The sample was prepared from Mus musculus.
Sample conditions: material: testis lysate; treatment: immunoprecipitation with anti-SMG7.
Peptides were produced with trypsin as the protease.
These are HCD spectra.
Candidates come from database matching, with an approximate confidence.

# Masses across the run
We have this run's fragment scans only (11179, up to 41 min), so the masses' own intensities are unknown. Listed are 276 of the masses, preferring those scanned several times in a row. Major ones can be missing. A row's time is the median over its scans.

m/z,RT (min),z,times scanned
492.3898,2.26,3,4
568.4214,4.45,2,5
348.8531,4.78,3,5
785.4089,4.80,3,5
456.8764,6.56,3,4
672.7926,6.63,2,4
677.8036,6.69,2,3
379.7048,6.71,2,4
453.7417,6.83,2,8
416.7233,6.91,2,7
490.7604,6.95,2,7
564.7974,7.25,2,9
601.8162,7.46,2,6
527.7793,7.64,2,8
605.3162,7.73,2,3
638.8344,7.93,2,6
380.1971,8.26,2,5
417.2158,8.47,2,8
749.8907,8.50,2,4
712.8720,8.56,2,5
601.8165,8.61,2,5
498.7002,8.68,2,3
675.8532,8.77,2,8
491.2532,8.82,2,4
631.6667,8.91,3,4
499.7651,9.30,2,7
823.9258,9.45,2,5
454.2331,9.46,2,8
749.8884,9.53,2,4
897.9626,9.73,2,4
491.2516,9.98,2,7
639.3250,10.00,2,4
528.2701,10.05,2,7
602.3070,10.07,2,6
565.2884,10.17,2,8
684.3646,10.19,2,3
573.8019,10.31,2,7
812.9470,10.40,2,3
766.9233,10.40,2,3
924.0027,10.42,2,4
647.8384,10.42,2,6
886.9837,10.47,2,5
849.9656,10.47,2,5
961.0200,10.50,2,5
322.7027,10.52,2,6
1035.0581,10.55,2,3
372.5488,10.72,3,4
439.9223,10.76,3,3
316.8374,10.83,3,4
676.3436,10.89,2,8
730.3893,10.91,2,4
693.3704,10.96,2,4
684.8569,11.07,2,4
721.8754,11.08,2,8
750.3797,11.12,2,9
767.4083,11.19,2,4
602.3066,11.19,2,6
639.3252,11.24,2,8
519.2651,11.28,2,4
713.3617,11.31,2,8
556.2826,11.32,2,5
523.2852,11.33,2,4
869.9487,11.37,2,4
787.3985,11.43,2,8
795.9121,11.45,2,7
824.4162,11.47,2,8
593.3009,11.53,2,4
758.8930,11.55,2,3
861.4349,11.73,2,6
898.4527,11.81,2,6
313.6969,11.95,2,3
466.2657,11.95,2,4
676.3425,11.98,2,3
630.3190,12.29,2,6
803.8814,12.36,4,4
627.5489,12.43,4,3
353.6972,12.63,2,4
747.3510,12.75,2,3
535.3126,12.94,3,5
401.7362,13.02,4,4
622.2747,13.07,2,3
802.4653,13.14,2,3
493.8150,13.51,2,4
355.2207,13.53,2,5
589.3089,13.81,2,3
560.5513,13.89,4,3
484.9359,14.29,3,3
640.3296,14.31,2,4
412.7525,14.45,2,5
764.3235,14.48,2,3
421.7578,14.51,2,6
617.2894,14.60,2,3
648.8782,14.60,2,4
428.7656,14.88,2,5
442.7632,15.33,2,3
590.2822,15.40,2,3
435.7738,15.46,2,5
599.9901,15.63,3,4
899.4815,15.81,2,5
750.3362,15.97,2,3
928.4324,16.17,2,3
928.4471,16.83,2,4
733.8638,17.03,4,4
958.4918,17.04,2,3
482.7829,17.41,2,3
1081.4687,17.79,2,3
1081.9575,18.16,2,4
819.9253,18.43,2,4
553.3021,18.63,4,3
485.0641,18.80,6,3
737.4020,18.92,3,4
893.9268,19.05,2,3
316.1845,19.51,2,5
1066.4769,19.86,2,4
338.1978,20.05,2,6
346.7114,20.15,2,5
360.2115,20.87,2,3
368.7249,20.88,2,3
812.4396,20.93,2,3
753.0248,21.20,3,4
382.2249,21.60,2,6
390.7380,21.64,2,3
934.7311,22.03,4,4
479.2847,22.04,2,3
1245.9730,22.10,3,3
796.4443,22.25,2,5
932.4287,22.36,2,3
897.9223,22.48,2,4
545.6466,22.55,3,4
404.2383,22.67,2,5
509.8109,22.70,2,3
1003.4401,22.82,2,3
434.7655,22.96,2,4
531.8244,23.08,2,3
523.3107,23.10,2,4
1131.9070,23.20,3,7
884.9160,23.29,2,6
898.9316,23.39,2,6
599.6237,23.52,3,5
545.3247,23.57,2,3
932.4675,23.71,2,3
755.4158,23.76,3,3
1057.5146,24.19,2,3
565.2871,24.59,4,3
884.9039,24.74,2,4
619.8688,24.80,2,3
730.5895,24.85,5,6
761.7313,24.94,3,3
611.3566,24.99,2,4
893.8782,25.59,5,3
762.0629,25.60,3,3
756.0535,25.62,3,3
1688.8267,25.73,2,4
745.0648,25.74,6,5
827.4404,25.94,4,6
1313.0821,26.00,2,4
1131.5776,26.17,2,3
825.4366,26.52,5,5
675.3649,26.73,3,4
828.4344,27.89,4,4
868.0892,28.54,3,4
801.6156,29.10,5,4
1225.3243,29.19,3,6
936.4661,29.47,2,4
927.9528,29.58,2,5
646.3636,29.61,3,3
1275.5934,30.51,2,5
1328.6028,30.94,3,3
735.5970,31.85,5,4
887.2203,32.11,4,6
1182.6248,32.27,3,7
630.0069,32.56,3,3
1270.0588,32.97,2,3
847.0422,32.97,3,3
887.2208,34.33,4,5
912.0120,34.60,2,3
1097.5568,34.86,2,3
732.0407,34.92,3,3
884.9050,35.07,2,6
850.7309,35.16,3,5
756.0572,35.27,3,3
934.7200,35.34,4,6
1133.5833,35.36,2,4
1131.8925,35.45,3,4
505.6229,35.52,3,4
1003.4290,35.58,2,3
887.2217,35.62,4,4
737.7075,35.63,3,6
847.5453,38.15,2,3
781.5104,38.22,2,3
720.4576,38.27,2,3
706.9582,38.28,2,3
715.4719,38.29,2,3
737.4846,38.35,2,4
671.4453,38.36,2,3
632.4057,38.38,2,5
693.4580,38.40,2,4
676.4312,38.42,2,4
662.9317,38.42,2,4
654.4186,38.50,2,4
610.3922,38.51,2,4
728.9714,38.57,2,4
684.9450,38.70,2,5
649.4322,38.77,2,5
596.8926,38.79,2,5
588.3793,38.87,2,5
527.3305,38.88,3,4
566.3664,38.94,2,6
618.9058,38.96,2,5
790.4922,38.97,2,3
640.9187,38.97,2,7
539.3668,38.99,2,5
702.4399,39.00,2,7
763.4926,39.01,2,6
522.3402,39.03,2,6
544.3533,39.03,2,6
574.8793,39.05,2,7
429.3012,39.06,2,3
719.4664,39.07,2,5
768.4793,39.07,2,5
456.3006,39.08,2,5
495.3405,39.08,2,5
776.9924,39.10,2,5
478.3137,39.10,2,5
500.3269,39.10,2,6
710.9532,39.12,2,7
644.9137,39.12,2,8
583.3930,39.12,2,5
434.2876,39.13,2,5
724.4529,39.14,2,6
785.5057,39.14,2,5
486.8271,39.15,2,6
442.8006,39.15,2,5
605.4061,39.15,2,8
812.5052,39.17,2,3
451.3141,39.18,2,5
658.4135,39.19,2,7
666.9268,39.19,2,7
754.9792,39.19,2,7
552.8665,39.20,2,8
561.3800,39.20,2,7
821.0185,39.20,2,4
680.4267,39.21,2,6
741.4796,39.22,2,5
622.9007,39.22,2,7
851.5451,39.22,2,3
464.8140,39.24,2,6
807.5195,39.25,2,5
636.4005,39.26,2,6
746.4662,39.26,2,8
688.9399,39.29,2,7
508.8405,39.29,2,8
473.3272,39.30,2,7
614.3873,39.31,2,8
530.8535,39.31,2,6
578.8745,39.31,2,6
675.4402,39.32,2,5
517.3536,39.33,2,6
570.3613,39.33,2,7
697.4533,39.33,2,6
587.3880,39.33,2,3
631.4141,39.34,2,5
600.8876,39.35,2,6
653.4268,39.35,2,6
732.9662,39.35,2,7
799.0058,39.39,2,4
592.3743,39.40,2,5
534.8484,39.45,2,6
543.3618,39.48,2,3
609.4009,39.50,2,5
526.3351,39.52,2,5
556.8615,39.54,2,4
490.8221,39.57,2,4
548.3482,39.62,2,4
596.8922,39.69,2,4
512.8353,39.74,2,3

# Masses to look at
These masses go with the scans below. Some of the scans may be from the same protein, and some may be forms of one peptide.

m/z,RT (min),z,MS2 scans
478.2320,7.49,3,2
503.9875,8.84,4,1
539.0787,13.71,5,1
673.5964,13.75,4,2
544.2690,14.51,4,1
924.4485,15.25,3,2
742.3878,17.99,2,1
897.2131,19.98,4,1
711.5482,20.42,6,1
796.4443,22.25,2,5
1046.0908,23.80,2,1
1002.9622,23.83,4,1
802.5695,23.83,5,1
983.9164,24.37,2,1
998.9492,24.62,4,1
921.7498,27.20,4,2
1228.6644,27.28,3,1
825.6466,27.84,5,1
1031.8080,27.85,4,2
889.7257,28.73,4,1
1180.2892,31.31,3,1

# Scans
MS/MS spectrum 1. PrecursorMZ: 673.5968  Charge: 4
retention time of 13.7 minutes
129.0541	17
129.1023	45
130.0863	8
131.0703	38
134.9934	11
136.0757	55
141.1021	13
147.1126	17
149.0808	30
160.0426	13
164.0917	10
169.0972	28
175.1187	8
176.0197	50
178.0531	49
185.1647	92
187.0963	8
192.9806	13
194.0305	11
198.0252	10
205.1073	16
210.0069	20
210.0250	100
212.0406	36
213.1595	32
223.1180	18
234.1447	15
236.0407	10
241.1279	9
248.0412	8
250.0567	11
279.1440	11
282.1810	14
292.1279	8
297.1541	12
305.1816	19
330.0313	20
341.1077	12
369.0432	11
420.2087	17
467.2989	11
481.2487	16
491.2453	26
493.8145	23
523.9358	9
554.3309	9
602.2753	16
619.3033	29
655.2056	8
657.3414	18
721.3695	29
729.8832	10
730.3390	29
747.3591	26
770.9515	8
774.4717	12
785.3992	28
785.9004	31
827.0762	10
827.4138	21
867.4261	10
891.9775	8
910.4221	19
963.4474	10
Matched peaks: 147.11 y1 +K, 234.14 y2 +S, 305.18 y3 +A, 420.21 y4 +D, 491.25 y5 +A, 619.30 y6 +Q, 747.36 y7 +Q, 910.42 y8 +Y, 963.45 y17^2, 827.08 y23^3, 213.16 b2 +VI, 129.10 y1-H2O, 130.09 y1-NH3, 602.28 y6-NH3, 730.34 y7-NH3, 185.16 a2, 282.18 int IPA, 292.13 int SGF, 467.30 int PALGK, 554.33 int PALGKS, 136.08 imm Y, 827.41 y23^3 isotope
Best hit: VIPALGKSPPHHSGFQQYQQADASK
Certainty: 90%

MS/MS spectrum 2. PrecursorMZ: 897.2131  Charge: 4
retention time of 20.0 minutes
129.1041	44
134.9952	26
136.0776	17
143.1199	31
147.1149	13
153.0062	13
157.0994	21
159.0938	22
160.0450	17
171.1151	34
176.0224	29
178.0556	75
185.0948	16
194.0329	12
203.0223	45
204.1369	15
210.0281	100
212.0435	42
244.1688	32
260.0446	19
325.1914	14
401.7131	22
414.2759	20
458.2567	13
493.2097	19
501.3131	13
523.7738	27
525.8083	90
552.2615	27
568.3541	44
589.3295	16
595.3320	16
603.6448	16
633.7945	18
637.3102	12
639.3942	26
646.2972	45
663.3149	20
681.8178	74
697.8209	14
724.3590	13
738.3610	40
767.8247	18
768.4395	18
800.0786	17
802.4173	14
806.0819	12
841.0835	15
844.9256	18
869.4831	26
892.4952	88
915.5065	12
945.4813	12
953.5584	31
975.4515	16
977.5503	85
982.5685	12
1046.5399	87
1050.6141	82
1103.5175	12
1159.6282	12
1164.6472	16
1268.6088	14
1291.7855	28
Matched peaks: 147.11 y1 +K, 204.14 y2 +G, 414.28 y4 +PL, 501.31 y5 +S, 953.56 y9, 1050.61 y10 +P, 525.81 y10^2, 1164.65 y11 +N, 185.09 b2 +SP, 975.45 b9, 1103.52 b10 +Q, 552.26 b10^2, 633.79 b11^2 +Y, 697.82 b12^2 +Q, 1268.61 b22^2, 129.10 y1-H2O, 157.10 a2, 325.19 int PQV, 136.08 imm Y, 159.09 imm W
Best hit: SPPHHSGFQQYQQADASKQLWNPPQVQSPLGK
Certainty: 90%

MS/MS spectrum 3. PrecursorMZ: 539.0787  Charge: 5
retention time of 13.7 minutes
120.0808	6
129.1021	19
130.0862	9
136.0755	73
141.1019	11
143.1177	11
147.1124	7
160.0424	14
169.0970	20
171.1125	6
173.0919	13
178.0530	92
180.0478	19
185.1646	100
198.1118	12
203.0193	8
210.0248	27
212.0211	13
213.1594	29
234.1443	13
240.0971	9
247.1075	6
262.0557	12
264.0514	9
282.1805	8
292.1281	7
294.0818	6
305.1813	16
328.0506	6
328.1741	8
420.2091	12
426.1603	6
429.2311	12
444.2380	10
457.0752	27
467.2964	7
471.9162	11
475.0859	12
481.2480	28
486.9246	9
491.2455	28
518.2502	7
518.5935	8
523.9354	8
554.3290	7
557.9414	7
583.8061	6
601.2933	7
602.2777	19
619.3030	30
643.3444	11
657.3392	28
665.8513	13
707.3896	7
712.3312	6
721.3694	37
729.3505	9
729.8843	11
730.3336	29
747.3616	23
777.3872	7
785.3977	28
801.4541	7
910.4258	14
The same neutral mass as scan 1, in a different charge state and at about the same time. Shared peaks include scan 1's y1, y2, y3, y4, y5, y6, y7 and y8.
Matched peaks: 147.11 y1 +K, 234.14 y2 +S, 305.18 y3 +A, 420.21 y4 +D, 491.25 y5 +A, 619.30 y6 +Q, 747.36 y7 +Q, 910.43 y8 +Y, 213.16 b2 +VI, 129.10 y1-H2O, 130.09 y1-NH3, 601.29 y6-H2O, 602.28 y6-NH3, 730.33 y7-NH3, 185.16 a2, 282.18 int IPA, 292.13 int SGF, 467.30 int PALGK, 554.33 int PALGKS, 120.08 imm F, 136.08 imm Y
Best hit: VIPALGKSPPHHSGFQQYQQADASK
Certainty: 90%

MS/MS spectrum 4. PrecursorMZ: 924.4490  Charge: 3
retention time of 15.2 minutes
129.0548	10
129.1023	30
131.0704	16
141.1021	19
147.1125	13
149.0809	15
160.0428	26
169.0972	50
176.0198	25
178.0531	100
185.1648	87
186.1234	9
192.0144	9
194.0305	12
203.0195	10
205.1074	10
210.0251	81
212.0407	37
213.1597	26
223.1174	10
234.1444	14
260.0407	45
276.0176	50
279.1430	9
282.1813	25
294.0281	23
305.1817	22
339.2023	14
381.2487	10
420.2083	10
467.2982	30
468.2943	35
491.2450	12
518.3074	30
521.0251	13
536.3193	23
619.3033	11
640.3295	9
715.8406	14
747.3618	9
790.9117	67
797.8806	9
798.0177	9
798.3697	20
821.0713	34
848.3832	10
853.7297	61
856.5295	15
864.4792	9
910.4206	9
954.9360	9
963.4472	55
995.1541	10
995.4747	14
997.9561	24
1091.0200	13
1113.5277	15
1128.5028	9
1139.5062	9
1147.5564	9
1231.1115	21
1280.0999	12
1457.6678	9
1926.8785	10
Relative to scan 1, the neutral mass is about 79.97 Da heavier. Shared peaks include scan 1's y2, y3, y4, y5, y6, y7, y8 and y17^2. Moved by the same mass, divided by the ion's charge: that scan's y23^3 to 853.73.
Matched peaks: 147.11 y1 +K, 234.14 y2 +S, 305.18 y3 +A, 420.21 y4 +D, 491.25 y5 +A, 619.30 y6 +Q, 747.36 y7 +Q, 910.42 y8 +Y, 1457.67 y13, 963.45 y17^2, 1139.51 y20^2 +GKS(ph), 1280.10 y23^2 +PAL, 853.73 y23^3, 213.16 b2 +VI, 381.25 b4 +PA, 129.10 y1-H2O, 954.94 y17-NH3^2, 997.96 y18-H3PO4^2, 1231.11 y23-H3PO4^2, 185.16 a2, 282.18 int IPA, 339.20 int PALG, 467.30 int PALGK
Best hit: VIPALGKS(ph)PPHHSGFQQYQQADASK
Certainty: 98%

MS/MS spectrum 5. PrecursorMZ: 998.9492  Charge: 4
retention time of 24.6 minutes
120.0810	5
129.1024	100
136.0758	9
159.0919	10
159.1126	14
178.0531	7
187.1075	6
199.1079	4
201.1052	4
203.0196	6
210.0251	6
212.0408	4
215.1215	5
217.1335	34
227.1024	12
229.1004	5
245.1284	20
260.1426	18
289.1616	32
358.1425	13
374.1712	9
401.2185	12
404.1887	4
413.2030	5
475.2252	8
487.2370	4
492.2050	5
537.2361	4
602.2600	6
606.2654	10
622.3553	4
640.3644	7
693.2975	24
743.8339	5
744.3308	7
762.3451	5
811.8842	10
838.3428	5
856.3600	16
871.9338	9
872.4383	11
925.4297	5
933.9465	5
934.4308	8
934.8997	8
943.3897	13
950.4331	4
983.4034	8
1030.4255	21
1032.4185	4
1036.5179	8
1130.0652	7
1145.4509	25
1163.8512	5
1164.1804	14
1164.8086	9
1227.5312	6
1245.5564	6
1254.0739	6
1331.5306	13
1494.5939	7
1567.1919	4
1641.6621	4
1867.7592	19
Matched peaks: 289.16 y2 +NR, 404.19 y3 +D, 475.23 y4 +A, 606.27 y5 +M, 693.30 y6 +S, 856.36 y7 +Y, 943.39 y8 +S, 1030.43 y9 +S, 1145.45 y10 +D, 1331.53 y11 +W, 1494.59 y12 +Y, 1641.66 y13 +F, 1867.76 y15 +PE, 1163.85 y29^3, 260.14 b2 +MK, 743.83 b12^2, 838.34 y7-H2O, 1245.56 y21-NH3^2, 487.24 b4-NH3, 358.14 int PME, 374.17 int PEF, 413.20 int PSEV, 537.24 int PEFY, 602.26 int PFPME, 640.36 int PSEVKV, 120.08 imm F, 136.08 imm Y, 159.09 imm W, 744.33 b12^2 isotope, 1164.18 y29^3 isotope
Best hit: MKPFPMEPYNHNPSEVKVPEFYWDSSYSMADNR
Certainty: 98%

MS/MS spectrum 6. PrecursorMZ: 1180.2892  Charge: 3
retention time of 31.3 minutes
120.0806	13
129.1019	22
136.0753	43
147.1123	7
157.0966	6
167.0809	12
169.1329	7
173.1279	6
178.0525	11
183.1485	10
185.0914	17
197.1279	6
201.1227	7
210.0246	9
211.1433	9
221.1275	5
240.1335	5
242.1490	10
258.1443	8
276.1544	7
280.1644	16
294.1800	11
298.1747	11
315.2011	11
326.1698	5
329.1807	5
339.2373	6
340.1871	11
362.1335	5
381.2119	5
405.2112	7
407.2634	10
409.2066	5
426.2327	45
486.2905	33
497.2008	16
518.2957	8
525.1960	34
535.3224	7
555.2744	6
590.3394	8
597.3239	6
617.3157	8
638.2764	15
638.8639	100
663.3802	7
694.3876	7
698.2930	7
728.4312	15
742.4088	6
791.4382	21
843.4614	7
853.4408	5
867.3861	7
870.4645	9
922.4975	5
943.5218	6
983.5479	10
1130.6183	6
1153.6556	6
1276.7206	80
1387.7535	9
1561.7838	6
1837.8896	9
Matched peaks: 147.11 y1 +K, 276.15 y2 +E, 486.29 y4 +PL, 742.41 y6 +QQ, 870.46 y7 +Q, 983.55 y8 +I, 590.34 y10^2 +PV, 1276.72 y11 +P, 638.86 y11^2, 362.13 b3 +(pyro)-QSY, 525.20 b4 +Y, 638.28 b5 +L, 867.39 b7 +QT, 1561.78 b13, 1837.89 b15 +FE, 129.10 y1-H2O, 258.14 y2-H2O, 597.32 y5-NH3, 853.44 y7-NH3, 1387.75 y12-NH3, 497.20 a4, 157.10 int PS-CO, 167.08 int PS-H2O, 169.13 int PV-CO, 173.13 int SL-CO, 183.15 int PI-CO, 185.09 int PS, 197.13 int PV, 201.12 int SL, 211.14 int PI, 242.15 int LQ, 280.16 int PSL-H2O, 294.18 int PPV, 298.17 int PSL, 326.17 int DPI, 329.18 int SLQ, 339.24 int PIK, 340.19 int PLE, 405.21 int YLQ, 407.26 int PPVI, 426.23 int PSLQ, 518.30 int KLFE, 535.32 int PPVIQ, 663.38 int PPVIQQ, 694.39 int PVIQQQ, 728.43 int PIKLFE, 120.08 imm F, 136.08 imm Y
Best hit: (pyro)-QSYYLQTQDPIKLFEPSLQPPVIQQQPLEK
Certainty: 90%

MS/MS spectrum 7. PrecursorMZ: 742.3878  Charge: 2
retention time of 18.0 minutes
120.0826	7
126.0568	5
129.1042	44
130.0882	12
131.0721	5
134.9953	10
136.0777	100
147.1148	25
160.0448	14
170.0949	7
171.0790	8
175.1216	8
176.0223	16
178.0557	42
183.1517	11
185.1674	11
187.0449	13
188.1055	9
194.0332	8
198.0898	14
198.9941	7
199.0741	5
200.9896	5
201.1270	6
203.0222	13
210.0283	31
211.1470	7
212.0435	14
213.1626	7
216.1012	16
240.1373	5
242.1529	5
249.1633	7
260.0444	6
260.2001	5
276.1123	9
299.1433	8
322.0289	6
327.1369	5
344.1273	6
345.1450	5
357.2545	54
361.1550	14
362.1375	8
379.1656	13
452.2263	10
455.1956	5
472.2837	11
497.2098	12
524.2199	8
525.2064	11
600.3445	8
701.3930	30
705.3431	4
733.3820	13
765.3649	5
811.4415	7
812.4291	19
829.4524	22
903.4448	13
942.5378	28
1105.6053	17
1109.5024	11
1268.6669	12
Matched peaks: 147.11 y1 +K, 260.20 y2 +I, 357.25 y3 +P, 472.28 y4 +D, 600.34 y5 +Q, 701.39 y6 +T, 829.45 y7 +Q, 942.54 y8 +L, 1105.61 y9 +Y, 1268.67 y10 +Y, 216.10 b2 +QS, 379.17 b3 +Y, 129.10 y1-H2O, 130.09 y1-NH3, 811.44 y7-H2O, 812.43 y7-NH3, 198.09 b2-H2O, 199.07 b2-NH3, 361.16 b3-H2O, 362.14 b3-NH3, 524.22 b4-H2O, 525.21 b4-NH3, 765.36 b6-H2O, 1109.50 b9-H2O, 188.11 a2, 733.38 parent-H2O^2, 183.15 int PI-CO, 211.15 int PI, 242.15 int LQ, 299.14 int YY-CO, 327.14 int YY, 345.15 int TQD, 136.08 imm Y
Best hit: QSYYLQTQDPIK
Certainty: 90%

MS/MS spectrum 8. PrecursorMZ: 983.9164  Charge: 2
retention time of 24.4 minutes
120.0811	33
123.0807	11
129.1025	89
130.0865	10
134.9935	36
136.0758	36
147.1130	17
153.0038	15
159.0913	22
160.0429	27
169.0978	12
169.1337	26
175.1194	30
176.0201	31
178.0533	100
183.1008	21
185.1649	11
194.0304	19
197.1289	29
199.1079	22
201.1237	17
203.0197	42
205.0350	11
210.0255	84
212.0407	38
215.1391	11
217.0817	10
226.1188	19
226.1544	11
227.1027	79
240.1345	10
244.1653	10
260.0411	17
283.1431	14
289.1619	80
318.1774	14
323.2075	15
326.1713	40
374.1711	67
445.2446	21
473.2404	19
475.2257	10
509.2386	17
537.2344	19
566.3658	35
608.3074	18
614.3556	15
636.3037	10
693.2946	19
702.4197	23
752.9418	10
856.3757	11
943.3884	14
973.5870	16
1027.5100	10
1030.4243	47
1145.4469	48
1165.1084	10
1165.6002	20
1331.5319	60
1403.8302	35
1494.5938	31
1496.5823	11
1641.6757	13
Against scan 5, this peptide measures about 2025.95 Da lighter. Shared peaks include scan 5's y4, y6, y8, y9, y10, y11, y12 and y13.
Matched peaks: 175.12 y1 +R, 289.16 y2 +N, 475.23 y4 +AD, 693.29 y6 +SM, 943.39 y8 +SY, 1030.42 y9 +S, 1145.45 y10 +D, 1331.53 y11 +W, 1494.59 y12 +Y, 1641.68 y13 +F, 197.13 b2 +VP, 326.17 b3 +E, 473.24 b4 +F, 636.30 b5 +Y, 169.13 a2, 445.24 a4, 608.31 a5, 374.17 int PEF, 537.23 int PEFY, 120.08 imm F, 136.08 imm Y, 159.09 imm W
Best hit: VPEFYWDSSYSMADNR
Certainty: 99%

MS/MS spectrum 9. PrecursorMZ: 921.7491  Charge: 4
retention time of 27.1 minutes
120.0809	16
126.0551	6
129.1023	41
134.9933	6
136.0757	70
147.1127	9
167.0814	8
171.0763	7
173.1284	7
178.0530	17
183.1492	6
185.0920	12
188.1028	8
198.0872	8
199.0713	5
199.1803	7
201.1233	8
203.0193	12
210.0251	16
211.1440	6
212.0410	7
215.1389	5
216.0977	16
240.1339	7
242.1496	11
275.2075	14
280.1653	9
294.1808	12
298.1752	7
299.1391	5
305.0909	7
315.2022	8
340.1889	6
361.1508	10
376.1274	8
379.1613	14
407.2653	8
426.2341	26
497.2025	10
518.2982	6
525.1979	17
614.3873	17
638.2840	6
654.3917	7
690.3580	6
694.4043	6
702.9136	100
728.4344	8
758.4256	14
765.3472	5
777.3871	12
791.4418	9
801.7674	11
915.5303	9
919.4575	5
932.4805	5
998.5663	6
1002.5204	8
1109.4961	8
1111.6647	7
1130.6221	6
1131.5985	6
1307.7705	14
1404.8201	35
Compared with scan 7, this peptide measures about 2200.21 Da heavier. Recurring here: that scan's b2, b3 and y1.
Matched peaks: 147.11 y1 +K, 275.21 y2 +K, 614.39 y5 +PLE, 998.57 y8 +QQQ, 1307.77 y11 +PVI, 654.39 y11^2, 1404.82 y12 +P, 702.91 y12^2, 915.53 y16^2, 216.10 b2 +QS, 379.16 b3 +Y, 129.10 y1-H2O, 694.40 y12-NH3^2, 758.43 y13-NH3^2, 198.09 b2-H2O, 199.07 b2-NH3, 361.15 b3-H2O, 525.20 b4-NH3, 638.28 b5-NH3, 1109.50 b9-H2O, 919.46 b15-NH3^2, 188.10 a2, 167.08 int PS-H2O, 173.13 int SL-CO, 183.15 int PI-CO, 185.09 int PS, 201.12 int SL, 211.14 int PI, 242.15 int LQ, 280.17 int PSL-H2O, 294.18 int PPV, 298.18 int PSL, 340.19 int PLE, 407.27 int PPVI, 426.23 int PSLQ, 518.30 int KLFE, 728.43 int PIKLFE, 120.08 imm F, 136.08 imm Y
Best hit: QSYYLQTQDPIKLFEPSLQPPVIQQQPLEKK
Certainty: 90%

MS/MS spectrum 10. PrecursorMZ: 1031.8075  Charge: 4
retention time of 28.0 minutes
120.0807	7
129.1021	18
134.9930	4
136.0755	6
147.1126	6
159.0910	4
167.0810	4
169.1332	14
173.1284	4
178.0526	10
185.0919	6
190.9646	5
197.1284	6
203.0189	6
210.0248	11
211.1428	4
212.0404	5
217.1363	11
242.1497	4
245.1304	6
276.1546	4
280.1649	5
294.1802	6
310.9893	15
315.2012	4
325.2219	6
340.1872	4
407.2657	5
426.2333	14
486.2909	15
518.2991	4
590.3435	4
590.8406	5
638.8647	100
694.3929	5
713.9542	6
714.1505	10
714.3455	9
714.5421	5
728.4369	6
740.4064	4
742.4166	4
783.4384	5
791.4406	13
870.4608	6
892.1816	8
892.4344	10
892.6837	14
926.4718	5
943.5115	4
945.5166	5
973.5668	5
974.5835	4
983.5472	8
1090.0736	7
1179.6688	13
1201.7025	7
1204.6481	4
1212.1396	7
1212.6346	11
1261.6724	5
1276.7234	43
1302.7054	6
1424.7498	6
Compared with scan 6, the neutral mass is about 585.36 Da heavier. The peaks in common include that scan's y2, y4, y6, y7, y8, y10^2, y11 and y11^2.
Matched peaks: 147.11 y1 +K, 276.15 y2 +E, 486.29 y4 +PL, 742.42 y6 +QQ, 870.46 y7 +Q, 983.55 y8 +I, 1179.67 y10 +PV, 590.34 y10^2, 1276.72 y11 +P, 638.86 y11^2, 1261.67 y32^3, 245.13 b2 +IM, 1212.14 b20^2, 1424.75 b24^2, 129.10 y1-H2O, 217.14 a2, 167.08 int PS-H2O, 169.13 int PV-CO, 185.09 int PS, 197.13 int PV, 211.14 int PI, 242.15 int LQ, 294.18 int PPV, 325.22 int PVK, 340.19 int PLE, 407.27 int PPVI, 426.23 int PSLQ, 518.30 int KLFE, 728.44 int PIKLFE, 120.08 imm F, 136.08 imm Y, 590.84 y10^2 isotope, 1212.63 b20^2 isotope
Best hit: IMPVKQSYYLQTQDPIKLFEPSLQPPVIQQQPLEK
Certainty: 90%

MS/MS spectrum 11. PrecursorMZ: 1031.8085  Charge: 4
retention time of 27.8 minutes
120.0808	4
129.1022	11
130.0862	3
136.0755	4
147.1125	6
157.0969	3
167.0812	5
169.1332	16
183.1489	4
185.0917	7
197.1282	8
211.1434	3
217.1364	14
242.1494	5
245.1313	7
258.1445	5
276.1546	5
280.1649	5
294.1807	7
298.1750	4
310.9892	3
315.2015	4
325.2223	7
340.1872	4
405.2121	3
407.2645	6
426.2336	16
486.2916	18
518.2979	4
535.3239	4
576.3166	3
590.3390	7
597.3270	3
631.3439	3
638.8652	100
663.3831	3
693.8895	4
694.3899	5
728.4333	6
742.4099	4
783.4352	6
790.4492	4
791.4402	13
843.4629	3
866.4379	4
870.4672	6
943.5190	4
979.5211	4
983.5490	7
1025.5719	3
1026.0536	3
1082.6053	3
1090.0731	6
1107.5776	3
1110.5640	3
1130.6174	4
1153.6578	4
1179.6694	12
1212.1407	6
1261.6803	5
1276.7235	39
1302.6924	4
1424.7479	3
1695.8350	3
The same precursor as scan 10 and at about the same time. The peaks in common include scan 10's y6, y7, y8, y10, y10^2, y11, y11^2 and y32^3.
Matched peaks: 147.11 y1 +K, 276.15 y2 +E, 486.29 y4 +PL, 742.41 y6 +QQ, 870.47 y7 +Q, 983.55 y8 +I, 1179.67 y10 +PV, 590.34 y10^2, 1276.72 y11 +P, 638.87 y11^2, 1261.68 y32^3, 245.13 b2 +IM, 1110.56 b9, 1695.84 b14, 1212.14 b20^2, 1424.75 b24^2, 129.10 y1-H2O, 130.09 y1-NH3, 258.14 y2-H2O, 597.33 y5-NH3, 693.89 y12-H2O^2, 217.14 a2, 157.10 int PS-CO, 167.08 int PS-H2O, 169.13 int PV-CO, 183.15 int PI-CO, 185.09 int PS, 197.13 int PV, 211.14 int PI, 242.15 int LQ, 280.16 int PSL-H2O, 294.18 int PPV, 298.18 int PSL, 325.22 int PVK, 340.19 int PLE, 405.21 int YLQ, 407.26 int PPVI, 426.23 int PSLQ, 518.30 int KLFE, 535.32 int PPVIQ, 663.38 int PPVIQQ, 694.39 int PVIQQQ, 728.43 int PIKLFE, 120.08 imm F, 136.08 imm Y
Best hit: IMPVKQSYYLQTQDPIKLFEPSLQPPVIQQQPLEK
Certainty: 90%

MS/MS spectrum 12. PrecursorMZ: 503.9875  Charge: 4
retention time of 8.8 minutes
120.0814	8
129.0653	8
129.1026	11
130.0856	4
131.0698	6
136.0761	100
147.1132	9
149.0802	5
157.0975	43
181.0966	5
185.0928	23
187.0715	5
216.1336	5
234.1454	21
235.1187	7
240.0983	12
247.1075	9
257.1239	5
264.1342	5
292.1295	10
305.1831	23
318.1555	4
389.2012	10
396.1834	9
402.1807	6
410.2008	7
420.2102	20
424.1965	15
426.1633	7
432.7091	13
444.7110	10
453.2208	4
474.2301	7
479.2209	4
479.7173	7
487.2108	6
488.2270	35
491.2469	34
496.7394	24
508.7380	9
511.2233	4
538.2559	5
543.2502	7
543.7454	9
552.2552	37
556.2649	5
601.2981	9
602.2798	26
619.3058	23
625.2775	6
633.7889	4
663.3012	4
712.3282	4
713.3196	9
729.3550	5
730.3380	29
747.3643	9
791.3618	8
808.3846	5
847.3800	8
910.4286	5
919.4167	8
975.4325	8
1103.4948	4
Relative to scan 3, this peptide measures about 678.44 Da lighter. Recurring here: that scan's y1, y2, y3, y4, y5, y6, y7 and y8.
Matched peaks: 147.11 y1 +K, 234.15 y2 +S, 305.18 y3 +A, 420.21 y4 +D, 491.25 y5 +A, 619.31 y6 +Q, 747.36 y7 +Q, 910.43 y8 +Y, 185.09 b2 +SP, 556.26 b5 +PHH, 847.38 b8 +SGF, 424.20 b8^2, 488.23 b9^2 +Q, 1103.49 b10 +Q, 552.26 b10^2, 633.79 b11^2 +Y, 129.10 y1-H2O, 130.09 y1-NH3, 216.13 y2-H2O, 601.30 y6-H2O, 602.28 y6-NH3, 729.36 y7-H2O, 730.34 y7-NH3, 264.13 b3-H2O, 538.26 b5-H2O, 479.22 b9-H2O^2, 479.72 b9-NH3^2, 543.25 b10-H2O^2, 543.75 b10-NH3^2, 157.10 a2, 187.07 int AD, 235.12 int PH, 257.12 int QQ, 292.13 int QY, 663.30 int PHHSGF, 120.08 imm F, 136.08 imm Y
Best hit: SPPHHSGFQQYQQADASK
Certainty: 99%

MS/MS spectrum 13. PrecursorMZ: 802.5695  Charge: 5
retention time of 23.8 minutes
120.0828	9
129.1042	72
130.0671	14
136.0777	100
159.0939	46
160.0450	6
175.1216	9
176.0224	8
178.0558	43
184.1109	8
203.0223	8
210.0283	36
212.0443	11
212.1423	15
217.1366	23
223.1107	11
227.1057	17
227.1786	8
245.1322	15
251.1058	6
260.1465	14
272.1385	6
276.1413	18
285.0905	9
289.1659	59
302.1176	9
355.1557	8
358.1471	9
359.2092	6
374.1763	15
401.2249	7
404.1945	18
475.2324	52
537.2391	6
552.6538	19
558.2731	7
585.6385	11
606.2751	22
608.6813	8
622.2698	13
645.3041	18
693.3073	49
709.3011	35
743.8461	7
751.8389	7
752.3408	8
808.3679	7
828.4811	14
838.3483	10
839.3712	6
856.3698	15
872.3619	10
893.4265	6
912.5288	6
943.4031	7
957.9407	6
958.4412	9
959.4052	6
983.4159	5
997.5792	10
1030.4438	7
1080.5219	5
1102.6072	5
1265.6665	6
Against scan 5, this peptide measures about 16.04 Da heavier. Recurring here: scan 5's y2, y3, y4, y5, y6, y7, y8 and y9. Moved by the same mass, divided by the ion's charge: that scan's b12^2 to 751.84.
Matched peaks: 175.12 y1 +R, 289.17 y2 +N, 404.19 y3 +D, 475.23 y4 +A, 606.28 y5 +M, 693.31 y6 +S, 856.37 y7 +Y, 943.40 y8 +S, 1030.44 y9 +S, 260.15 b2 +MK, 751.84 b12^2, 957.94 b16^2, 893.43 b22^3, 272.14 y2-NH3, 217.14 int PF-CO, 223.11 int SY-CO, 227.11 int EP, 245.13 int PF, 251.11 int SY, 302.12 int WD, 374.18 int PEF, 537.24 int PEFY, 838.35 int PEFYWD, 120.08 imm F, 136.08 imm Y, 159.09 imm W, 752.34 b12^2 isotope, 958.44 b16^2 isotope
Best hit: MKPFPM(ox)EPYNHNPSEVKVPEFYWDSSYSMADNR
Certainty: 65%
Alternatives: M(ox)KPFPMEPYNHNPSEVKVPEFYWDSSYSMADNR - 25%

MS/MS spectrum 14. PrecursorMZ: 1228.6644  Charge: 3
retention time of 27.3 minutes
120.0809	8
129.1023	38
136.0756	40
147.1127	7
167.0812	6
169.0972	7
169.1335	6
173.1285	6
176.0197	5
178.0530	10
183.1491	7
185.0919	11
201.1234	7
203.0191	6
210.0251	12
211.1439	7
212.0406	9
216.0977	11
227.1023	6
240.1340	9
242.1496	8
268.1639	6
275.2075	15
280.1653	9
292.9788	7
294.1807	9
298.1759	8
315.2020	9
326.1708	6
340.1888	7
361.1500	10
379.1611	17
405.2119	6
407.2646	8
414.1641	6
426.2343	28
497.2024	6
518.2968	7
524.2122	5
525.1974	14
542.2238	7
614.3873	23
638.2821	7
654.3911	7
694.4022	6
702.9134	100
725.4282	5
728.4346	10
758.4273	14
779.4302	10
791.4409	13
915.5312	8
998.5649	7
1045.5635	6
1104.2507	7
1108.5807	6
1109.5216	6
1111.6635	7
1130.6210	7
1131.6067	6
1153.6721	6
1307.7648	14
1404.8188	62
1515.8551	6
The same neutral mass as scan 9, in a different charge state and at about the same time. The peaks in common include scan 9's y2, y5, y8, y11, y11^2, y12, y12^2 and y16^2.
Matched peaks: 147.11 y1 +K, 275.21 y2 +K, 614.39 y5 +PLE, 998.56 y8 +QQQ, 1307.76 y11 +PVI, 654.39 y11^2, 1404.82 y12 +P, 702.91 y12^2, 915.53 y16^2, 216.10 b2 +QS, 379.16 b3 +Y, 542.22 b4 +Y, 129.10 y1-H2O, 694.40 y12-NH3^2, 1515.86 y13-NH3, 758.43 y13-NH3^2, 361.15 b3-H2O, 524.21 b4-H2O, 525.20 b4-NH3, 638.28 b5-NH3, 167.08 int PS-H2O, 173.13 int SL-CO, 183.15 int PI-CO, 185.09 int PS, 201.12 int SL, 211.14 int PI, 227.10 int EP, 242.15 int LQ, 280.17 int PSL-H2O, 294.18 int PPV, 298.18 int PSL, 326.17 int DPI, 340.19 int PLE, 405.21 int YLQ, 407.26 int PPVI, 414.16 int SYY, 426.23 int PSLQ, 518.30 int KLFE, 728.43 int PIKLFE, 120.08 imm F, 136.08 imm Y
Best hit: QSYYLQTQDPIKLFEPSLQPPVIQQQPLEKK
Certainty: 90%

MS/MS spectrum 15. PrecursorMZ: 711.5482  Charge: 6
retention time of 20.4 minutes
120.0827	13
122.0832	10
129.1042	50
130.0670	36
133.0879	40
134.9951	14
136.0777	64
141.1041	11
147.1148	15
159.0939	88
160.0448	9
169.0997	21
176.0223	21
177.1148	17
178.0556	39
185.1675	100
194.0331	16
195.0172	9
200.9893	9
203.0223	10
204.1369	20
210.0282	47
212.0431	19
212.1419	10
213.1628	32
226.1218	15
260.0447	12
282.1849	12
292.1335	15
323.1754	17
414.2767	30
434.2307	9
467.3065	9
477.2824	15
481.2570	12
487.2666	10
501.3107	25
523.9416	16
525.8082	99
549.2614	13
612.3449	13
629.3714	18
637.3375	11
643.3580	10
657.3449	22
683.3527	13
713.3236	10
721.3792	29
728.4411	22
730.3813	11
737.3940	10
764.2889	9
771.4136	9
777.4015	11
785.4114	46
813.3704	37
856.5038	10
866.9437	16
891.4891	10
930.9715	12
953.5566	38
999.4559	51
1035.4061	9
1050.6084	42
Compared with scan 2, this peptide measures about 678.42 Da heavier. Recurring here: scan 2's y1, y2, y4, y5, y9, y10 and y10^2. Moved by the same mass, divided by the ion's charge: that scan's b10^2 to 891.49 (b17^2 here).
Matched peaks: 147.11 y1 +K, 204.14 y2 +G, 414.28 y4 +PL, 501.31 y5 +S, 629.37 y6 +Q, 728.44 y7 +V, 856.50 y8 +Q, 953.56 y9 +P, 477.28 y9^2, 1050.61 y10 +P, 525.81 y10^2, 213.16 b2 +VI, 891.49 b17^2, 129.10 y1-H2O, 612.34 y6-NH3, 185.17 a2, 141.10 int PA-CO, 169.10 int PA, 226.12 int PQ, 282.18 int IPA, 323.18 int PPQ, 467.31 int PALGK, 637.34 int PPQVQS, 120.08 imm F, 136.08 imm Y, 159.09 imm W
Best hit: VIPALGKSPPHHSGFQQYQQADASKQLWNPPQVQSPLGK
Certainty: 90%
Looks chimeric with: QYANDNGVDGVWTYDDATK, charge 3, m/z 711.32; its peaks: 292.13 b2, 434.23 y4, 549.26 y5, 813.37 y7, 999.46 y8

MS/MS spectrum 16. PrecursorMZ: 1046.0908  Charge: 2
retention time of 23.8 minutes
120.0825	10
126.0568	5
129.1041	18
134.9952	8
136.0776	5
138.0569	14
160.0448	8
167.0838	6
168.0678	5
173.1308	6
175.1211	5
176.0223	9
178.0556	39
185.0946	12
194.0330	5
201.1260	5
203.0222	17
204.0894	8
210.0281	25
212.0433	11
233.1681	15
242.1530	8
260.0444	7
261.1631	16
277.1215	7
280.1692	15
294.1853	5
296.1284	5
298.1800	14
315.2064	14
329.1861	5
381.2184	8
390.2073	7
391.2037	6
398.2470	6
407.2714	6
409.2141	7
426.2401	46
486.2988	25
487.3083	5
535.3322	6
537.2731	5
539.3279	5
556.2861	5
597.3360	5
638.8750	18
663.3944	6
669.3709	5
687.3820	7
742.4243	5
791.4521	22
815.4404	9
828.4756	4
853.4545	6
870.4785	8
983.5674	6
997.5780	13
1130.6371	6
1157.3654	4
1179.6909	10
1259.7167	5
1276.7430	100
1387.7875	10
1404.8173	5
Relative to scan 10, the neutral mass is about 2033.03 Da lighter. Recurring here: that scan's y4, y6, y7, y8, y10, y11 and y11^2.
Matched peaks: 486.30 y4, 742.42 y6 +QQ, 870.48 y7 +Q, 983.57 y8 +I, 1179.69 y10 +PV, 1276.74 y11 +P, 638.88 y11^2, 261.16 b2 +LF, 390.21 b3 +E, 687.38 b6 +PSL, 815.44 b7 +Q, 129.10 y1-H2O, 597.34 y5-NH3, 853.45 y7-NH3, 1259.72 y11-NH3, 1387.79 y12-NH3, 556.29 b5-H2O, 669.37 b6-H2O, 233.17 a2, 280.17 int PSL-H2O, 294.19 int PPV, 298.18 int PSL, 329.19 int SLQ, 407.27 int PPVI, 426.24 int PSLQ, 535.33 int PPVIQ, 663.39 int PPVIQQ, 120.08 imm F
Best hit: LFEPSLQPPVIQQQPLEK
Certainty: 90%

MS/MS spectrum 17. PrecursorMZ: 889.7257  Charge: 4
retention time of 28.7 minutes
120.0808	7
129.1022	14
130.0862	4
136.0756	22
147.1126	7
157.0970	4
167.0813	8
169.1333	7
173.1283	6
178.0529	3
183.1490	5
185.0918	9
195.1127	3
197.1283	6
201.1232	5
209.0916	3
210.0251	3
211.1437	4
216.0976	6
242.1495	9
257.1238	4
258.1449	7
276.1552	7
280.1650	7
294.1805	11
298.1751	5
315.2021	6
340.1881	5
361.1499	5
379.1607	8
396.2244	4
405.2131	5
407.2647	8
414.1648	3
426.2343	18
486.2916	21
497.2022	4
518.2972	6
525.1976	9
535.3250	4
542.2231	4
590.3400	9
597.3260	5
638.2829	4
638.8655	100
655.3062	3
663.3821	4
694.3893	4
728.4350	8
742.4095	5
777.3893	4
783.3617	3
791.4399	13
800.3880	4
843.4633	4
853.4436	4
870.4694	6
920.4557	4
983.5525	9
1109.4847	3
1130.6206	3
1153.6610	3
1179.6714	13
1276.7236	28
Compared with scan 6, this peptide measures about 17.03 Da heavier. Shared peaks include scan 6's y2, y4, y6, y7, y8, y10^2, y11 and y11^2. Shifted by that mass: that scan's b3 to 379.16, b4 to 542.22, b5 to 655.31.
Matched peaks: 147.11 y1 +K, 276.16 y2 +E, 486.29 y4 +PL, 742.41 y6 +QQ, 870.47 y7 +Q, 983.55 y8 +I, 1179.67 y10 +PV, 590.34 y10^2, 1276.72 y11 +P, 638.87 y11^2, 216.10 b2 +QS, 379.16 b3 +Y, 542.22 b4 +Y, 655.31 b5 +L, 783.36 b6 +Q, 129.10 y1-H2O, 130.09 y1-NH3, 258.14 y2-H2O, 597.33 y5-NH3, 853.44 y7-NH3, 361.15 b3-H2O, 525.20 b4-NH3, 638.28 b5-NH3, 1109.48 b9-H2O, 157.10 int PS-CO, 167.08 int PS-H2O, 169.13 int PV-CO, 173.13 int SL-CO, 183.15 int PI-CO, 185.09 int PS, 195.11 int PP, 197.13 int PV, 201.12 int SL, 211.14 int PI, 242.15 int LQ, 257.12 int QQ, 280.17 int PSL-H2O, 294.18 int PPV, 298.18 int PSL, 340.19 int PLE, 405.21 int YLQ, 407.26 int PPVI, 414.16 int SYY, 426.23 int PSLQ, 518.30 int KLFE, 535.33 int PPVIQ, 663.38 int PPVIQQ, 694.39 int PVIQQQ, 728.44 int PIKLFE, 120.08 imm F, 136.08 imm Y
Best hit: QSYYLQTQDPIKLFEPSLQPPVIQQQPLEK
Certainty: 90%

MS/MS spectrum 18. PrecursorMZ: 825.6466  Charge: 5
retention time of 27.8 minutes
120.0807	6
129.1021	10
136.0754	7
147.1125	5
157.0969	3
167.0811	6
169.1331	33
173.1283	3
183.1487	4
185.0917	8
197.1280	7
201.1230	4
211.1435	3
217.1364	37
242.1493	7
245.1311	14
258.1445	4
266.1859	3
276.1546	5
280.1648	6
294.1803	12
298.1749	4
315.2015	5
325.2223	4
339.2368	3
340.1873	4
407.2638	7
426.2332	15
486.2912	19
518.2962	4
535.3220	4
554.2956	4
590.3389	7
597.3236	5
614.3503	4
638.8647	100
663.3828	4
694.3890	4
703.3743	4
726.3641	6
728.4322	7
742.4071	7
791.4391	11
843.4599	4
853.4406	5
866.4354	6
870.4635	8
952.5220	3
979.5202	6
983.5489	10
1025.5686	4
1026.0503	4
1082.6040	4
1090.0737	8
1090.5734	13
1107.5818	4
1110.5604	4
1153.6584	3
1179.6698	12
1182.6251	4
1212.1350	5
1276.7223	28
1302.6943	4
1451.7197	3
Same neutral mass as scan 10, at another charge and at about the same time. Recurring here: scan 10's y4, y6, y7, y8, y10, y10^2, y11 and y11^2.
Matched peaks: 147.11 y1 +K, 276.15 y2 +E, 486.29 y4 +PL, 614.35 y5 +Q, 742.41 y6 +Q, 870.46 y7 +Q, 983.55 y8 +I, 1179.67 y10 +PV, 590.34 y10^2, 1276.72 y11 +P, 638.86 y11^2, 245.13 b2 +IM, 1110.56 b9, 1212.14 b20^2, 129.10 y1-H2O, 258.14 y2-H2O, 597.32 y5-NH3, 853.44 y7-NH3, 217.14 a2, 157.10 int PS-CO, 167.08 int PS-H2O, 169.13 int PV-CO, 173.13 int SL-CO, 183.15 int PI-CO, 185.09 int PS, 197.13 int PV, 201.12 int SL, 211.14 int PI, 242.15 int LQ, 280.16 int PSL-H2O, 294.18 int PPV, 298.17 int PSL, 325.22 int PVK, 339.24 int PIK, 340.19 int PLE, 407.26 int PPVI, 426.23 int PSLQ, 518.30 int KLFE, 535.32 int PPVIQ, 663.38 int PPVIQQ, 694.39 int PVIQQQ, 703.37 int PVKQSY, 728.43 int PIKLFE, 120.08 imm F, 136.08 imm Y
Best hit: IMPVKQSYYLQTQDPIKLFEPSLQPPVIQQQPLEK
Certainty: 90%

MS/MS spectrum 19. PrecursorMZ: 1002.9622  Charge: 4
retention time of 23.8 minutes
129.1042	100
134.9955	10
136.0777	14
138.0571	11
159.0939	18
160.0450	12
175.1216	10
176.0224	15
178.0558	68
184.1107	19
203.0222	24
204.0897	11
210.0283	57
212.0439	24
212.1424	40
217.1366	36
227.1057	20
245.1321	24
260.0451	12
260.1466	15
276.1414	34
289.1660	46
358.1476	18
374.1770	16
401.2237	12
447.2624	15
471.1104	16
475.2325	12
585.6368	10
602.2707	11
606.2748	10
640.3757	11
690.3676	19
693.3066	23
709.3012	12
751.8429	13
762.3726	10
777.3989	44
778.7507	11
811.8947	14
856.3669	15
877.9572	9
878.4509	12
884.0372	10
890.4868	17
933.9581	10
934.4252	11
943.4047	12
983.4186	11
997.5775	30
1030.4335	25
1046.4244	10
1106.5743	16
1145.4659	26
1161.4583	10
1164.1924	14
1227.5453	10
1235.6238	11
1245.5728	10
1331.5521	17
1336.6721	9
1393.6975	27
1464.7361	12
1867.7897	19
Against scan 5, this peptide measures about 16.05 Da heavier. Shared peaks include that scan's y5, y6, y7, y8, y9, y10, y11 and y15. Moved by the same mass, divided by the ion's charge: scan 5's b12^2 to 751.84.
Matched peaks: 175.12 y1 +R, 289.17 y2 +N, 475.23 y4 +AD, 606.27 y5 +M, 693.31 y6 +S, 856.37 y7 +Y, 943.40 y8 +S, 1030.43 y9 +S, 1145.47 y10 +D, 1331.55 y11 +W, 1867.79 y15, 260.15 b2 +MK, 751.84 b12^2, 1245.57 y21-NH3^2, 374.18 int PEF, 640.38 int PSEVKV, 136.08 imm Y, 159.09 imm W
Best hit: MKPFPM(ox)EPYNHNPSEVKVPEFYWDSSYSMADNR
Certainty: 55%
Alternatives: M(ox)KPFPMEPYNHNPSEVKVPEFYWDSSYSMADNR - 35%

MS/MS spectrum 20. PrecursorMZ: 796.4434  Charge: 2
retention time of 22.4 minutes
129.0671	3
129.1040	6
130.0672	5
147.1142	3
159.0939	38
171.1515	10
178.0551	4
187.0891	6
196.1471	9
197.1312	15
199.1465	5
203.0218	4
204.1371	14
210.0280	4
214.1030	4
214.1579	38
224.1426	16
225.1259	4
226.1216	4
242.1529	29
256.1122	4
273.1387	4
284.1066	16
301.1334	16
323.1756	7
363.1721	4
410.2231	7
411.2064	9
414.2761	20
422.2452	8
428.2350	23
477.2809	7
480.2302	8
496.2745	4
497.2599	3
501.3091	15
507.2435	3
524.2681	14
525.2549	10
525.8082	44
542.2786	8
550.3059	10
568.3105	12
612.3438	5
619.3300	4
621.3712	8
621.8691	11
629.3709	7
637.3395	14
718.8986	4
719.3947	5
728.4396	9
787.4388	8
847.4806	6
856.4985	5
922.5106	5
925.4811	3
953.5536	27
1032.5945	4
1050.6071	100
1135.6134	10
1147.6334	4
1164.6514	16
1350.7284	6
Relative to scan 2, this peptide measures about 1993.95 Da lighter. The peaks in common include scan 2's y1, y2, y4, y5, y9, y10, y10^2 and y11.
Matched peaks: 147.11 y1 +K, 204.14 y2 +G, 414.28 y4 +PL, 501.31 y5 +S, 629.37 y6 +Q, 728.44 y7 +V, 856.50 y8 +Q, 953.55 y9 +P, 477.28 y9^2, 1050.61 y10 +P, 525.81 y10^2, 1164.65 y11 +N, 1350.73 y12 +W, 242.15 b2 +QL, 428.24 b3 +W, 542.28 b4 +N, 129.10 y1-H2O, 612.34 y6-NH3, 1032.59 y10-H2O, 1147.63 y11-NH3, 224.14 b2-H2O, 225.13 b2-NH3, 410.22 b3-H2O, 411.21 b3-NH3, 524.27 b4-H2O, 525.25 b4-NH3, 214.16 a2, 787.44 parent-H2O^2, 226.12 int PQ, 273.14 int WN-CO, 301.13 int WN, 323.18 int PPQ, 422.25 int PPQV, 550.31 int PPQVQ, 637.34 int PPQVQS, 159.09 imm W
Best hit: QLWNPPQVQSPLGK
Certainty: 90%

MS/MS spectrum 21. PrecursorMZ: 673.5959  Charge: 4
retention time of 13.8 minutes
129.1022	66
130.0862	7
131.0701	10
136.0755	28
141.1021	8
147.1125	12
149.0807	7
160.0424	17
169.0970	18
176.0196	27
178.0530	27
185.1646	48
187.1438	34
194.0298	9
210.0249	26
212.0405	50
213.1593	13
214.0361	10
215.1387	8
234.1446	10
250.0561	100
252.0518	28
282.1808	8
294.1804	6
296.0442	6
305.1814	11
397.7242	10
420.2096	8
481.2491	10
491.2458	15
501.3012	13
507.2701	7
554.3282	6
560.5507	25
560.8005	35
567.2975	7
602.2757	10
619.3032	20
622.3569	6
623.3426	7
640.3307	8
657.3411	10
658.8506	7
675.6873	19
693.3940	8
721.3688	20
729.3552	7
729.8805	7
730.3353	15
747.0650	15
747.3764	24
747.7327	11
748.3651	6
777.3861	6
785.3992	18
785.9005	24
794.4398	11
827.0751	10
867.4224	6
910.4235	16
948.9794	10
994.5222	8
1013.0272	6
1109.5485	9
The same neutral mass as scan 3, at another charge and at about the same time. Recurring here: that scan's b2, y1, y2, y3, y4, y5, y6 and y8.
Matched peaks: 147.11 y1 +K, 234.14 y2 +S, 305.18 y3 +A, 420.21 y4 +D, 491.25 y5 +A, 619.30 y6 +Q, 910.42 y8 +YQ, 827.08 y23^3, 213.16 b2 +VI, 129.10 y1-H2O, 130.09 y1-NH3, 602.28 y6-NH3, 729.36 y7-H2O, 730.34 y7-NH3, 185.16 a2, 282.18 int IPA, 554.33 int PALGKS, 136.08 imm Y
Best hit: VIPALGKSPPHHSGFQQYQQADASK
Certainty: 90%

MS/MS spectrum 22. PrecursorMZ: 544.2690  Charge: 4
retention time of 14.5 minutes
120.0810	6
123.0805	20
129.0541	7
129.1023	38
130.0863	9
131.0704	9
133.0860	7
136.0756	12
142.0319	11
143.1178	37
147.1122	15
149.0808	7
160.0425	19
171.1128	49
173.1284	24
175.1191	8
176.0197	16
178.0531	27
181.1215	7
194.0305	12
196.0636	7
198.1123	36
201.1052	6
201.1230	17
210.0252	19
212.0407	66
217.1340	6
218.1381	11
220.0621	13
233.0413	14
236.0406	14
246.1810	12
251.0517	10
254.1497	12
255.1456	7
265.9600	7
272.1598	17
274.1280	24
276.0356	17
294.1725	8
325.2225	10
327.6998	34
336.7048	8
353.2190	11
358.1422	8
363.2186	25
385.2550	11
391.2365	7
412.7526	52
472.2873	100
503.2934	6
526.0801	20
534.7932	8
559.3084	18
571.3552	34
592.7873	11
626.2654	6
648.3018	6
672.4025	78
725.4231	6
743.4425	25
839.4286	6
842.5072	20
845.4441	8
Matched peaks: 147.11 y1 +K, 246.18 y2 +V, 559.31 y5 +PSE, 592.79 y10^2, 130.09 b3^3 +KMK, 129.10 y1-H2O, 648.30 y11-H2O^2, 120.08 imm F, 136.08 imm Y
Best hit: KMKPFPMEPYNHNPSEVK via the M+1 peak
Certainty: 65%
Alternatives: other - 35%

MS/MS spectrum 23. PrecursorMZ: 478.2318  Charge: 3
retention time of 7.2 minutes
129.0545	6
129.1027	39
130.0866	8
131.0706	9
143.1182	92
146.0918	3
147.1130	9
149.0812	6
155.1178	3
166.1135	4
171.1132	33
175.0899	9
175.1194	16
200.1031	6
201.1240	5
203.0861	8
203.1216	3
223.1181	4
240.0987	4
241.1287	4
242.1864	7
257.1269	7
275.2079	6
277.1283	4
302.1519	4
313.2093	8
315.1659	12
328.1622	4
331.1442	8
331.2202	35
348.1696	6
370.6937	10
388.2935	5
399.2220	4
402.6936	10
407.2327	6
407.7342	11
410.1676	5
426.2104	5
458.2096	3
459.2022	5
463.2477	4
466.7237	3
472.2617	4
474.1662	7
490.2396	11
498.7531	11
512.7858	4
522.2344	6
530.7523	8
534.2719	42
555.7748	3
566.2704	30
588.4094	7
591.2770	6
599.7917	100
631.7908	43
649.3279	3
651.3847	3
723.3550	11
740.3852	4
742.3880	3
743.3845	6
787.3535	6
Matched peaks: 175.12 y1 +R, 331.22 y2 +R, 166.11 y2^2, 402.69 y6^2, 466.72 y7^2 +Q, 530.75 y8^2 +Q, 566.27 y9^2 +A, 631.79 y10^2 +M, 171.11 b2 +AV, 302.15 b3 +M, 313.21 y2-H2O, 740.39 y6-CH4SO, 787.35 y6-NH3, 370.69 y6-CH4SO^2, 458.21 y7-NH3^2, 498.75 y8-CH4SO^2, 522.23 y8-NH3^2, 534.27 y9-CH4SO^2, 599.79 y10-CH4SO^2, 143.12 a2, 328.16 int AQQ, 331.14 int MAQ, 459.20 int MAQQ, 474.17 int PNM(ox)D
Best hit: AVMAQQPNM(ox)DRR
Certainty: 99%

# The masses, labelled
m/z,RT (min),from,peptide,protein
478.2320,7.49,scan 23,AVMAQQPNM(ox)DRR,Smg7
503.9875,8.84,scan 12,SPPHHSGFQQYQQADASK,Smg7
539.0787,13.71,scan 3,VIPALGKSPPHHSGFQQYQQADASK,Smg7
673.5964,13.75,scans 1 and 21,VIPALGKSPPHHSGFQQYQQADASK,Smg7
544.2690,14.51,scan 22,KMKPFPMEPYNHNPSEVK via the M+1 peak (uncertain),"Smg7, if the peptide is right"
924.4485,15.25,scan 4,VIPALGKS(ph)PPHHSGFQQYQQADASK,Smg7
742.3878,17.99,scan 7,QSYYLQTQDPIK,Smg7
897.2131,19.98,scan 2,SPPHHSGFQQYQQADASKQLWNPPQVQSPLGK,Smg7
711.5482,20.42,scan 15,VIPALGKSPPHHSGFQQYQQADASKQLWNPPQVQSPLGK,Smg7
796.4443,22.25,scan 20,QLWNPPQVQSPLGK,Smg7
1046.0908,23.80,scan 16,LFEPSLQPPVIQQQPLEK,Smg7
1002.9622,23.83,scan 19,MKPFPM(ox)EPYNHNPSEVKVPEFYWDSSYSMADNR (site uncertain),Smg7
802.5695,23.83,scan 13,MKPFPM(ox)EPYNHNPSEVKVPEFYWDSSYSMADNR (site uncertain),Smg7
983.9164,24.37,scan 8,VPEFYWDSSYSMADNR,Smg7
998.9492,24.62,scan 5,MKPFPMEPYNHNPSEVKVPEFYWDSSYSMADNR,Smg7
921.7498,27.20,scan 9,QSYYLQTQDPIKLFEPSLQPPVIQQQPLEKK,Smg7
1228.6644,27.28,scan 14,QSYYLQTQDPIKLFEPSLQPPVIQQQPLEKK,Smg7
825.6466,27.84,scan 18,IMPVKQSYYLQTQDPIKLFEPSLQPPVIQQQPLEK,Smg7
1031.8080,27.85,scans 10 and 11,IMPVKQSYYLQTQDPIKLFEPSLQPPVIQQQPLEK,Smg7
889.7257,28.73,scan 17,QSYYLQTQDPIKLFEPSLQPPVIQQQPLEK,Smg7
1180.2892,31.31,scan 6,(pyro)-QSYYLQTQDPIKLFEPSLQPPVIQQQPLEK,Smg7

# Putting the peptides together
- Scans 1, 2, 3, 4, 5, 6, 7, 8, 9, 10, 11, 12, 13, 14, 15, 16, 17, 18, 19, 20, 21 and 23: 13 peptides of Nonsense-mediated mRNA decay factor SMG7 (Smg7, Q5RJH6). These scans cover residues 725-844 of its 1138 residues. Scan 22 may belong here too.